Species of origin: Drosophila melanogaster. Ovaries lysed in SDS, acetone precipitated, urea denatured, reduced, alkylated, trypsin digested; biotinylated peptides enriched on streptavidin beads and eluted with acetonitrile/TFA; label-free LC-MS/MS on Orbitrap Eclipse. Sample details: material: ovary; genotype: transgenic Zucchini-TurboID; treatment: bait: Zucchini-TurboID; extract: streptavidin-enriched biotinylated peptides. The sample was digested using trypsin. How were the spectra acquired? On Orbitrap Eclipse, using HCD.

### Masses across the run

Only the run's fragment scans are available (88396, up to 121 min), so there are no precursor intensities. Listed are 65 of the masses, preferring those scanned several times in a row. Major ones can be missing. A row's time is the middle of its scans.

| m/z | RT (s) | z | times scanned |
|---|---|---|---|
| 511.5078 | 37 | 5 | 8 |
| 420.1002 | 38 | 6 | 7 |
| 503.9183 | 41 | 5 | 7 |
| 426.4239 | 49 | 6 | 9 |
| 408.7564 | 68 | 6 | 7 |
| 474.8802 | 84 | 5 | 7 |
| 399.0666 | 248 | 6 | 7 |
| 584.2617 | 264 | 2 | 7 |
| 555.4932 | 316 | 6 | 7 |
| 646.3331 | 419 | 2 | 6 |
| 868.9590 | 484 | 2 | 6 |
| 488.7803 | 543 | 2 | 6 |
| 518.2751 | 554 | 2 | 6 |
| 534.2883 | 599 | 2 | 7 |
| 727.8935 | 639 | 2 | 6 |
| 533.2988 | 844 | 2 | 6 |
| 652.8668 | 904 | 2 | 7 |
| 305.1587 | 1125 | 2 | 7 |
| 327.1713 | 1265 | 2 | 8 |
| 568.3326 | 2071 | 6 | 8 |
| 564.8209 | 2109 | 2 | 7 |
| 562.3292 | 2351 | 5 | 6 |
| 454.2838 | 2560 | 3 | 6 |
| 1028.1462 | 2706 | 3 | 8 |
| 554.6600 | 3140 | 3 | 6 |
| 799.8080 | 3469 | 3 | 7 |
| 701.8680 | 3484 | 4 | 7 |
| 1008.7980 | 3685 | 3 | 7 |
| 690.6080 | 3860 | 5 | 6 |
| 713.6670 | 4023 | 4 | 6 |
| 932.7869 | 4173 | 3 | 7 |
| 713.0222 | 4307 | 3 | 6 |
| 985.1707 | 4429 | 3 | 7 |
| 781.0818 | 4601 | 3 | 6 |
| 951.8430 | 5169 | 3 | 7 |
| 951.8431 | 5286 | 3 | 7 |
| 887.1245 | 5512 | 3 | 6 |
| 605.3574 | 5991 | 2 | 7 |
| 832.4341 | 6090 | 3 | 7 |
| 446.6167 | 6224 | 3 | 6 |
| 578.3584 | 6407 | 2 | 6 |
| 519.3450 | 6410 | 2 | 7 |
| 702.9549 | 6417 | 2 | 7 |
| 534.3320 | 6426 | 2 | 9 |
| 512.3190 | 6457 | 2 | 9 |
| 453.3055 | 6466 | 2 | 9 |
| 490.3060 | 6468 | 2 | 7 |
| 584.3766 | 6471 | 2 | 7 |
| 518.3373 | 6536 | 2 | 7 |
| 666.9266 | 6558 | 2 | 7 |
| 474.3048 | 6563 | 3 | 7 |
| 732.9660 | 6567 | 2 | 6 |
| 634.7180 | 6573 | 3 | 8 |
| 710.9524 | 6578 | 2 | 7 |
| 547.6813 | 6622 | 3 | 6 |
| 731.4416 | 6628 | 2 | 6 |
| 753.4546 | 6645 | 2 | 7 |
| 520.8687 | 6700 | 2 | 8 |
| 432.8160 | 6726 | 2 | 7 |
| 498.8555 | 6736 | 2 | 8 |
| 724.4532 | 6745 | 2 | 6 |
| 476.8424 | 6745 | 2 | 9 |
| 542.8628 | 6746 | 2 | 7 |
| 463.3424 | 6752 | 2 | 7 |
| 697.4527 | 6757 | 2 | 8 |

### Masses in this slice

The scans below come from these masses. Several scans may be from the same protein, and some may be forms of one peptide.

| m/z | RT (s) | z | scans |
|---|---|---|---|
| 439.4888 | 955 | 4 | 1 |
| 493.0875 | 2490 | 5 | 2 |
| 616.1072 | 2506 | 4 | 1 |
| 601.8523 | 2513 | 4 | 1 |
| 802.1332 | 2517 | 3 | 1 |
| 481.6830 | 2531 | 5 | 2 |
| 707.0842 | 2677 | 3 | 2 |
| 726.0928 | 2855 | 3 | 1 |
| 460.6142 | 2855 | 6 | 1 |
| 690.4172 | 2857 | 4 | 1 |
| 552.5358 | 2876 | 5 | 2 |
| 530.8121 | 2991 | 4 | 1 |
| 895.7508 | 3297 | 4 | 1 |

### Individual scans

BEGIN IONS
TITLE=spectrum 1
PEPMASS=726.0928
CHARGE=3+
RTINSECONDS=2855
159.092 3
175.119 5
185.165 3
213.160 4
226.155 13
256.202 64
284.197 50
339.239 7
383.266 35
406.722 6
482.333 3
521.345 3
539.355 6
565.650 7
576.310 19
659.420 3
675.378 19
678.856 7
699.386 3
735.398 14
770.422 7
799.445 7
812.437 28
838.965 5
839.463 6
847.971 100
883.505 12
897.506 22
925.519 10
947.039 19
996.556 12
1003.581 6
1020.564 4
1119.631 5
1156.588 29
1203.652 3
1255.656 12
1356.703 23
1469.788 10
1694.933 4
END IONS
Best match: [+57.0215]-LLVVPKLTVC[+57.0215]ALHVTQTAR (prob. 0.85)
From: Large ribosomal subunit protein eL18 (RpL18, Q9VS34)
Ions assigned:
m/z 175.119: y1
m/z 185.165: internal LV-CO
m/z 213.160: internal LV
m/z 226.155: internal PK
m/z 256.202: a2
m/z 284.197: b2
m/z 339.239: internal PKL
m/z 383.266: b3
m/z 406.722: y7^2
m/z 482.333: b4
m/z 539.355: internal PKLTV
m/z 576.310: y5
m/z 675.378: y6
m/z 678.856: y12^2
m/z 699.386: internal PKLTVC[+57.0215]
m/z 735.398: y13^2
m/z 799.445: y14^2
m/z 812.437: y7
m/z 838.965: y15-H2O^2
m/z 839.463: y15-NH3^2
m/z 847.971: y15^2
m/z 897.506: y16^2
m/z 925.519: y8
m/z 947.039: y17^2
m/z 996.556: y9
m/z 1003.581: y18^2
m/z 1156.588: y10
m/z 1255.656: y11
m/z 1356.703: y12
m/z 1469.788: y13
m/z 1694.933: y15

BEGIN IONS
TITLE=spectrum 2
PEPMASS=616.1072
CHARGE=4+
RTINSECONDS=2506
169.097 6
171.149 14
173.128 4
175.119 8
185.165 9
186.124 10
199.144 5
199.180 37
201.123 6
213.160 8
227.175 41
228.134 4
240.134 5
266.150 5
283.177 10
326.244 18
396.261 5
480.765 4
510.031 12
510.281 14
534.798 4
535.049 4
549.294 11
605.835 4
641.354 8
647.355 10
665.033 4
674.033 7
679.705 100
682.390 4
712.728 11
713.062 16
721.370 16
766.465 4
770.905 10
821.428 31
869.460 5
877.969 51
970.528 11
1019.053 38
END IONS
Compared with scan 1, the neutral mass is about 285.14 Da heavier. Recurring here: scan 1's y1. Shifted by that mass, divided by the ion's charge: scan 1's y7^2 to 549.294 (y9^2 here), y12^2 to 821.428 (y14^2 here), y13^2 to 877.969 (y15^2 here).
Best match: LLVVPK[+57.0215]LTVC[+57.0215]ALHVTQTARER (prob. 0.90)
From: Large ribosomal subunit protein eL18 (RpL18, Q9VS34)
Ions assigned:
m/z 171.149: internal VV-CO
m/z 173.128: internal TV-CO
m/z 175.119: y1
m/z 185.165: internal LV-CO
m/z 199.144: internal VV
m/z 199.180: a2
m/z 201.123: internal TV
m/z 213.160: internal LV
m/z 227.175: b2
m/z 266.150: y4^2
m/z 283.177: internal PK[+57.0215]
m/z 326.244: b3
m/z 396.261: internal PK[+57.0215]L
m/z 480.765: y8^2
m/z 534.798: y18^4
m/z 535.049: y18^4 13C
m/z 549.294: y9^2
m/z 605.835: y10^2
m/z 641.354: y11^2
m/z 647.355: y16^3
m/z 679.705: y17^3
m/z 712.728: y18^3
m/z 713.062: y18^3 13C
m/z 721.370: y12^2
m/z 770.905: y13^2
m/z 821.428: y14^2
m/z 869.460: y15-NH3^2
m/z 877.969: y15^2
m/z 970.528: y16^2
m/z 1019.053: y17^2

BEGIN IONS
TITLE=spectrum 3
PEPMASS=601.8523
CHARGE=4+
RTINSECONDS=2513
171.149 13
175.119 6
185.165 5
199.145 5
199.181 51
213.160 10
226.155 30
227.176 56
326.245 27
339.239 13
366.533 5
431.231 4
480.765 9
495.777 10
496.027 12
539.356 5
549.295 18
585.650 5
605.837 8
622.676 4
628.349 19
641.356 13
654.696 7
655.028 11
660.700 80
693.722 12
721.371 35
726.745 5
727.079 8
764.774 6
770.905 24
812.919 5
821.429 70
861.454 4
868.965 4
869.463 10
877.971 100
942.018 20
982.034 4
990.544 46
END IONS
Relative to scan 2, this peptide measures about 57.02 Da lighter. The peaks in common include scan 2's y8^2, y9^2, y10^2, y11^2, y12^2, y13^2, y14^2 and y15^2. Moved by the same mass, divided by the ion's charge: scan 2's y16^2 to 942.018, y16^3 to 628.349, y17^2 to 990.544, y17^3 to 660.700, y18^3 to 693.722.
Best match: LLVVPKLTVC[+57.0215]ALHVTQTARER (prob. 0.99)
From: Large ribosomal subunit protein eL18 (RpL18, Q9VS34)
Ions assigned:
m/z 171.149: internal VV-CO
m/z 175.119: y1
m/z 185.165: internal LV-CO
m/z 199.145: internal VV
m/z 199.181: a2
m/z 213.160: internal LV
m/z 226.155: internal PK
m/z 227.176: b2
m/z 326.245: b3
m/z 339.239: internal PKL
m/z 366.533: y9^3
m/z 431.231: y7^2
m/z 480.765: y8^2
m/z 539.356: internal PKLTV
m/z 549.295: y9^2
m/z 585.650: y15^3
m/z 605.837: y10^2
m/z 628.349: y16^3
m/z 641.356: y11^2
m/z 660.700: y17^3
m/z 693.722: y18^3
m/z 721.371: y12^2
m/z 726.745: y19^3
m/z 727.079: y19^3 13C
m/z 770.905: y13^2
m/z 812.919: y14-NH3^2
m/z 821.429: y14^2
m/z 861.454: y7
m/z 868.965: y15-H2O^2
m/z 869.463: y15-NH3^2
m/z 877.971: y15^2
m/z 942.018: y16^2
m/z 982.034: y17-NH3^2
m/z 990.544: y17^2

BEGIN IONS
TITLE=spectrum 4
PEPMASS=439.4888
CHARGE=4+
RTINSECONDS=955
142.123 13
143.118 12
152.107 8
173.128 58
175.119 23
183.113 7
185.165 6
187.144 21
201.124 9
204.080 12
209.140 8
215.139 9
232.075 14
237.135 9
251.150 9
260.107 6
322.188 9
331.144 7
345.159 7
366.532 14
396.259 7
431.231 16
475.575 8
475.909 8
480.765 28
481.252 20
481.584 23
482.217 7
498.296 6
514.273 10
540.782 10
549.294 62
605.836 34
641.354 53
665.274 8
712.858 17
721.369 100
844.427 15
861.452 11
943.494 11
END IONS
Relative to scan 3, this peptide measures about 649.45 Da lighter. Shared peaks include scan 3's y7, y7^2, y8^2, y9^2, y9^3, y10^2, y11^2 and y12^2.
Best match: LTVC[+57.0215]ALHVTQTARER (prob. 0.99)
From: Large ribosomal subunit protein eL18 (RpL18, Q9VS34)
Ions assigned:
m/z 173.128: internal TV-CO
m/z 175.119: y1
m/z 183.113: internal TV-H2O
m/z 187.144: a2
m/z 201.124: internal TV
m/z 204.080: internal C[+57.0215]A-CO
m/z 209.140: internal HV-CO
m/z 215.139: b2
m/z 232.075: internal C[+57.0215]A
m/z 237.135: internal HV
m/z 251.150: internal LH
m/z 260.107: internal VC[+57.0215]
m/z 322.188: internal ALH
m/z 331.144: internal VC[+57.0215]A
m/z 345.159: internal C[+57.0215]AL
m/z 366.532: y9^3
m/z 431.231: y7^2
m/z 480.765: y8^2
m/z 481.252: y12^3
m/z 481.584: y12^3 13C
m/z 482.217: internal C[+57.0215]ALH
m/z 514.273: y13^3
m/z 540.782: y9-NH3^2
m/z 549.294: y9^2
m/z 605.836: y10^2
m/z 641.354: y11^2
m/z 712.858: y12-NH3^2
m/z 721.369: y12^2
m/z 844.427: y7-NH3
m/z 861.452: y7
m/z 943.494: y8-NH3

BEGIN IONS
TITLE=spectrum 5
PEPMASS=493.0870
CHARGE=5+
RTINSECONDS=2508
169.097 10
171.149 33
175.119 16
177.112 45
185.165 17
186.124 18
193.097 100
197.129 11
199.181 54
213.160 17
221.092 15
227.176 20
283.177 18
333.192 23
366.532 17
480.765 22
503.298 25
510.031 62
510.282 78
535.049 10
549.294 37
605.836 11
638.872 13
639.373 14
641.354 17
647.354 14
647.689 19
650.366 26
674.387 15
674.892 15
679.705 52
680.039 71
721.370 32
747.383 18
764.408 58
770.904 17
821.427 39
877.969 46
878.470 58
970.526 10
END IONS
The same neutral mass as scan 2, in a different charge state and at about the same time. Recurring here: that scan's y11^2, y12^2, y13^2, y14^2, y15^2, y16^2, y16^3 and y17^3.
Best match: LLVVPK[+57.0215]LTVC[+57.0215]ALHVTQTARER (prob. 0.85)
From: Large ribosomal subunit protein eL18 (RpL18, Q9VS34)
Ions assigned:
m/z 175.119: y1
m/z 199.181: a2
m/z 227.176: b2
m/z 366.532: y9^3
m/z 480.765: y8^2
m/z 549.294: y9^2
m/z 605.836: y10^2
m/z 641.354: y11^2
m/z 647.354: y16^3
m/z 647.689: y16^3 13C
m/z 679.705: y17^3
m/z 680.039: y17^3 13C
m/z 721.370: y12^2
m/z 770.904: y13^2
m/z 821.427: y14^2
m/z 877.969: y15^2
m/z 878.470: y15^2 13C
m/z 970.526: y16^2

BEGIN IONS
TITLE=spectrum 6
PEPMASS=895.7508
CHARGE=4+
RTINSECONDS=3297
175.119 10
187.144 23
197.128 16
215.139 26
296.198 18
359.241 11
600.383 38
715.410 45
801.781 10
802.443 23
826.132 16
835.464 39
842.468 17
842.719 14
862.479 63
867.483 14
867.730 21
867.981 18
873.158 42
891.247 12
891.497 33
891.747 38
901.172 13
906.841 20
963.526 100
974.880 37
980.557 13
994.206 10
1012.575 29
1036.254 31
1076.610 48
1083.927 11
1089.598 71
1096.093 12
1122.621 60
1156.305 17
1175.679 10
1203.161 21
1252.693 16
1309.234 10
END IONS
Compared with scan 4, this peptide measures about 1825.05 Da heavier. Recurring here: scan 4's b2 and y1. Shifted by that mass, divided by the ion's charge: that scan's y9^3 to 974.880 (y26^3 here), y12^3 to 1089.598 (y29^3 here), y13^3 to 1122.621 (y30^3 here).
Best match: LTVC[+57.0215]ALHVTQTARERILKAGGEVLTFDQLALR (prob. 0.90)
From: Large ribosomal subunit protein eL18 (RpL18, Q9VS34)
Ions assigned:
m/z 175.119: y1
m/z 187.144: a2
m/z 197.128: b2-H2O
m/z 215.139: b2
m/z 296.198: b3-H2O
m/z 359.241: y3
m/z 600.383: y5
m/z 715.410: y6
m/z 802.443: b22^3
m/z 835.464: b23^3
m/z 862.479: y7
m/z 867.483: y31^4
m/z 867.730: y31^4 13C
m/z 867.981: y31^4 13C2
m/z 873.158: b24^3
m/z 891.247: precursor-H2O^4
m/z 891.497: precursor-NH3^4
m/z 891.747: precursor-NH3^4 13C
m/z 906.841: b25^3
m/z 963.526: y8
m/z 974.880: y26^3
m/z 994.206: b27^3
m/z 1012.575: y27^3
m/z 1036.254: y28^3
m/z 1076.610: y9
m/z 1089.598: y29^3
m/z 1122.621: y30^3
m/z 1156.305: y31^3
m/z 1175.679: y10
m/z 1203.161: b22^2
m/z 1252.693: b23^2
m/z 1309.234: b24^2

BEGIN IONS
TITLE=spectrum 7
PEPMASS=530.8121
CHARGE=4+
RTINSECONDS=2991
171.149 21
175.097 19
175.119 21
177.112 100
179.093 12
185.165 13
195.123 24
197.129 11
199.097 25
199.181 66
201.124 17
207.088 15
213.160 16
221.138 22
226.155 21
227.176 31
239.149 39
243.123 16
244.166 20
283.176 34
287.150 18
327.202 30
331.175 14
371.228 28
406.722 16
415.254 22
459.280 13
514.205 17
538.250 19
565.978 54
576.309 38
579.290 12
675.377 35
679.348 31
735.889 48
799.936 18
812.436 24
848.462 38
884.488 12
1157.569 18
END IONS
Best match: no reliable match

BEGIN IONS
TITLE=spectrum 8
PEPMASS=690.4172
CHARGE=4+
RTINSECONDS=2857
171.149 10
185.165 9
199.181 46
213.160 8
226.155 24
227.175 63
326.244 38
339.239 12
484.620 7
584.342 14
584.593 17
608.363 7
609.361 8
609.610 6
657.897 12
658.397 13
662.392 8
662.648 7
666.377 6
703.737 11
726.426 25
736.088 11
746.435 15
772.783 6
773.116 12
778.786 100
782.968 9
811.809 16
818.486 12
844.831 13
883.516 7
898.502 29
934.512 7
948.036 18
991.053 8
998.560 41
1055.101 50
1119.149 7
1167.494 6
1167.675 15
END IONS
Against scan 2, the neutral mass is about 297.24 Da heavier. Shared peaks include scan 2's b2 and b3. Moved by the same mass, divided by the ion's charge: scan 2's y16^2 to 1119.149 (y19^2 here), y16^3 to 746.435 (y19^3 here), y17^2 to 1167.675 (y20^2 here), y17^3 to 778.786 (y20^3 here), y18^3 to 811.809 (y21^3 here).
Best match: LLVVPKLTVC[+57.0215]ALHVTQTARERILK (prob. 0.99)
From: Large ribosomal subunit protein eL18 (RpL18, Q9VS34)
Ions assigned:
m/z 185.165: internal LV-CO
m/z 199.181: a2
m/z 213.160: internal LV
m/z 226.155: internal PK
m/z 227.175: b2
m/z 326.244: b3
m/z 339.239: internal PKL
m/z 484.620: y12^3
m/z 608.363: y10^2
m/z 657.897: y11^2
m/z 658.397: y11^2 13C
m/z 703.737: y18^3
m/z 726.426: y12^2
m/z 746.435: y19^3
m/z 778.786: y20^3
m/z 782.968: y13^2
m/z 811.809: y21^3
m/z 818.486: y14^2
m/z 844.831: y22^3
m/z 898.502: y15^2
m/z 948.036: y16^2
m/z 998.560: y17^2
m/z 1055.101: y18^2
m/z 1119.149: y19^2
m/z 1167.675: y20^2

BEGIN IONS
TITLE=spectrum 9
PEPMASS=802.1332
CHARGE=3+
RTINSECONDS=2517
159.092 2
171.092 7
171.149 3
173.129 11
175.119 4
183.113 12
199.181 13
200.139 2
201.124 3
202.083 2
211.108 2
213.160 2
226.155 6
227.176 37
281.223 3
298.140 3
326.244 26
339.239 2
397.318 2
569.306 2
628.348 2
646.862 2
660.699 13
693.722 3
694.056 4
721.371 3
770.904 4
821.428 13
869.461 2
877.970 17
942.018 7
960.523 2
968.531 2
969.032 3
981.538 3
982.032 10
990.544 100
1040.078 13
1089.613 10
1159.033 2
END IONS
The same neutral mass as scan 3, in a different charge state and at about the same time. Recurring here: scan 3's y1, y12^2, y13^2, y14^2, y15^2, y16^2, y17^2 and y18^3.
Best match: LLVVPKLTVC[+57.0215]ALHVTQTARER (prob. 0.99)
From: Large ribosomal subunit protein eL18 (RpL18, Q9VS34)
Ions assigned:
m/z 173.129: internal TV-CO
m/z 175.119: y1
m/z 183.113: internal TV-H2O
m/z 199.181: a2
m/z 201.124: internal TV
m/z 213.160: internal LV
m/z 226.155: internal PK
m/z 227.176: b2
m/z 326.244: b3
m/z 339.239: internal PKL
m/z 693.722: y18^3
m/z 694.056: y18^3 13C
m/z 721.371: y12^2
m/z 770.904: y13^2
m/z 821.428: y14^2
m/z 869.461: y15-NH3^2
m/z 877.970: y15^2
m/z 942.018: y16^2
m/z 960.523: y8
m/z 981.538: y17-H2O^2
m/z 982.032: y17-NH3^2
m/z 990.544: y17^2
m/z 1040.078: y18^2
m/z 1089.613: y19^2

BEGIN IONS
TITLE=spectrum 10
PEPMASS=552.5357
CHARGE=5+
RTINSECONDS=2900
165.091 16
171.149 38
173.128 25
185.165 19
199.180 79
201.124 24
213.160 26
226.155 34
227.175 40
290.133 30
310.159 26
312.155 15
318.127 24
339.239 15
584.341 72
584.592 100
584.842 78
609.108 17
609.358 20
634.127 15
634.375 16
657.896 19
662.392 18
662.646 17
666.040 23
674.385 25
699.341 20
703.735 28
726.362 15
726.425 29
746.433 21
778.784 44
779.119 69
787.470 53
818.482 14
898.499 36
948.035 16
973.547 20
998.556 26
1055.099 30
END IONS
The same neutral mass as scan 8, at another charge. Shared peaks include that scan's y14^2, y15^2, y16^2, y17^2, y18^2, y18^3, y19^3 and y20^3.
Best match: LLVVPKLTVC[+57.0215]ALHVTQTARERILK (prob. 0.90)
From: Large ribosomal subunit protein eL18 (RpL18, Q9VS34)
Ions assigned:
m/z 199.180: a2
m/z 227.175: b2
m/z 339.239: internal PKL
m/z 657.896: y11^2
m/z 666.040: y17^3
m/z 703.735: y18^3
m/z 726.425: y12^2
m/z 746.433: y19^3
m/z 778.784: y20^3
m/z 779.119: y20^3 13C
m/z 818.482: y14^2
m/z 898.499: y15^2
m/z 948.035: y16^2
m/z 998.556: y17^2
m/z 1055.099: y18^2

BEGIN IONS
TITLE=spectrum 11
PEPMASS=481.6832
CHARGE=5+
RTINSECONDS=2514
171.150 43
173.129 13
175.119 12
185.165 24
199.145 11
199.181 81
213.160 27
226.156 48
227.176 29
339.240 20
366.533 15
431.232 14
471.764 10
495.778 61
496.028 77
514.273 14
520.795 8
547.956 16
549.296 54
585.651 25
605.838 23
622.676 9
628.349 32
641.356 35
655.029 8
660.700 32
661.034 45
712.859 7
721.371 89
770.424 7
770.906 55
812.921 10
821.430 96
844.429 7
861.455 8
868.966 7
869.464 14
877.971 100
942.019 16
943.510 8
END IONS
The same neutral mass as scan 3, in a different charge state and at about the same time. The peaks in common include that scan's y12^2, y13^2, y14^2, y15^2, y15^3, y16^2, y16^3 and y17^3.
Best match: LLVVPKLTVC[+57.0215]ALHVTQTARER (prob. 0.99)
From: Large ribosomal subunit protein eL18 (RpL18, Q9VS34)
Ions assigned:
m/z 171.150: internal VV-CO
m/z 175.119: y1
m/z 185.165: internal LV-CO
m/z 199.145: internal VV
m/z 199.181: a2
m/z 213.160: internal LV
m/z 226.156: internal PK
m/z 227.176: b2
m/z 339.240: internal PKL
m/z 366.533: y9^3
m/z 431.232: y7^2
m/z 471.764: y8-H2O^2
m/z 514.273: y13^3
m/z 547.956: y14^3
m/z 549.296: y9^2
m/z 585.651: y15^3
m/z 605.838: y10^2
m/z 628.349: y16^3
m/z 641.356: y11^2
m/z 660.700: y17^3
m/z 661.034: y17^3 13C
m/z 712.859: y12-NH3^2
m/z 721.371: y12^2
m/z 770.906: y13^2
m/z 812.921: y14-NH3^2
m/z 821.430: y14^2
m/z 844.429: y7-NH3
m/z 861.455: y7
m/z 868.966: y15-H2O^2
m/z 869.464: y15-NH3^2
m/z 877.971: y15^2
m/z 942.019: y16^2

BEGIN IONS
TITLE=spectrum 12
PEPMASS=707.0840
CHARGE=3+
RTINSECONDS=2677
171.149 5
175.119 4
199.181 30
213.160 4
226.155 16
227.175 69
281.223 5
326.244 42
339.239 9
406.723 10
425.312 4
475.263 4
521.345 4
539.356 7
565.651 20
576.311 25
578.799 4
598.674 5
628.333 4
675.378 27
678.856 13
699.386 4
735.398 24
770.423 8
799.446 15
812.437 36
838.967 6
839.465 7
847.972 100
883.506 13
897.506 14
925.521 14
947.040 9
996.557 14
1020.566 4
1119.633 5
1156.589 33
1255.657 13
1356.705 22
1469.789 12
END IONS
Compared with scan 1, this peptide measures about 57.03 Da lighter. The peaks in common include scan 1's y12, y12^2, y13, y13^2, y14^2, y15^2, y16^2 and y17^2. Shifted by that mass: scan 1's b2 to 227.175, b3 to 326.244, b4 to 425.312.
Best match: LLVVPKLTVC[+57.0215]ALHVTQTAR (prob. 0.99)
From: Large ribosomal subunit protein eL18 (RpL18, Q9VS34)
Ions assigned:
m/z 175.119: y1
m/z 199.181: a2
m/z 213.160: internal LV
m/z 226.155: internal PK
m/z 227.175: b2
m/z 326.244: b3
m/z 339.239: internal PKL
m/z 406.723: y7^2
m/z 425.312: b4
m/z 475.263: y4
m/z 539.356: internal PKLTV
m/z 576.311: y5
m/z 578.799: y10^2
m/z 598.674: y16^3
m/z 628.333: y11^2
m/z 675.378: y6
m/z 678.856: y12^2
m/z 699.386: internal PKLTVC[+57.0215]
m/z 735.398: y13^2
m/z 799.446: y14^2
m/z 812.437: y7
m/z 838.967: y15-H2O^2
m/z 839.465: y15-NH3^2
m/z 847.972: y15^2
m/z 897.506: y16^2
m/z 925.521: y8
m/z 947.040: y17^2
m/z 996.557: y9
m/z 1156.589: y10
m/z 1255.657: y11
m/z 1356.705: y12
m/z 1469.789: y13

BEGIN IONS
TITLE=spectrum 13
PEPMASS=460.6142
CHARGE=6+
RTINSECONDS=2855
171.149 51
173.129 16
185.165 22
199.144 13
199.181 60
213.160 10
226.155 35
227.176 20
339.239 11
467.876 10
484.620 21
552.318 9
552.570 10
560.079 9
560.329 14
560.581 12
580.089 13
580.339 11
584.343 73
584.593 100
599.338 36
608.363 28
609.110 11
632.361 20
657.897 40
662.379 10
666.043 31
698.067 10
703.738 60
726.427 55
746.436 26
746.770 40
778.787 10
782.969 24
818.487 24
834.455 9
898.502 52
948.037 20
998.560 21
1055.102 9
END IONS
Same neutral mass as scan 10, at another charge. The peaks in common include that scan's y15^2, y16^2, y17^2, y17^3, y18^2, y18^3, y19^3 and y20^3.
Best match: LLVVPKLTVC[+57.0215]ALHVTQTARERILK (prob. 0.99)
From: Large ribosomal subunit protein eL18 (RpL18, Q9VS34)
Ions assigned:
m/z 171.149: internal VV-CO
m/z 185.165: internal LV-CO
m/z 199.144: internal VV
m/z 199.181: a2
m/z 213.160: internal LV
m/z 226.155: internal PK
m/z 227.176: b2
m/z 339.239: internal PKL
m/z 484.620: y12^3
m/z 599.338: y15^3
m/z 608.363: y10^2
m/z 632.361: y16^3
m/z 657.897: y11^2
m/z 666.043: y17^3
m/z 703.738: y18^3
m/z 726.427: y12^2
m/z 746.436: y19^3
m/z 746.770: y19^3 13C
m/z 778.787: y20^3
m/z 782.969: y13^2
m/z 818.487: y14^2
m/z 898.502: y15^2
m/z 948.037: y16^2
m/z 998.560: y17^2
m/z 1055.102: y18^2

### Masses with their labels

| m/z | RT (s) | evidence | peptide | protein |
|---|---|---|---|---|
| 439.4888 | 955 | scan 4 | LTVC[+57.0215]ALHVTQTARER | RpL18 |
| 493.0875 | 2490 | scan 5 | LLVVPK[+57.0215]LTVC[+57.0215]ALHVTQTARER | RpL18 |
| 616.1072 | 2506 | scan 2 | LLVVPK[+57.0215]LTVC[+57.0215]ALHVTQTARER | RpL18 |
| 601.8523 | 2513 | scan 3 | LLVVPKLTVC[+57.0215]ALHVTQTARER | RpL18 |
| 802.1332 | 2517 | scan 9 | LLVVPKLTVC[+57.0215]ALHVTQTARER | RpL18 |
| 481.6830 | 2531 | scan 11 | LLVVPKLTVC[+57.0215]ALHVTQTARER | RpL18 |
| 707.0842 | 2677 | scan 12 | LLVVPKLTVC[+57.0215]ALHVTQTAR | RpL18 |
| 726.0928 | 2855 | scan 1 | [+57.0215]-LLVVPKLTVC[+57.0215]ALHVTQTAR | RpL18 |
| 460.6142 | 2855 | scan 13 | LLVVPKLTVC[+57.0215]ALHVTQTARERILK | RpL18 |
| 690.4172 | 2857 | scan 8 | LLVVPKLTVC[+57.0215]ALHVTQTARERILK | RpL18 |
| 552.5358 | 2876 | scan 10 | LLVVPKLTVC[+57.0215]ALHVTQTARERILK | RpL18 |
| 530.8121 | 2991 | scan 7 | unknown | - |
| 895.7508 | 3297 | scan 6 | LTVC[+57.0215]ALHVTQTARERILKAGGEVLTFDQLALR | RpL18 |

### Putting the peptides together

- Scans 1, 2, 3, 4, 5, 6, 8, 9, 10, 11, 12 and 13: 5 peptides of Large ribosomal subunit protein eL18 (RpL18, Q9VS34). These scans cover residues 92-129 of its 188 residues.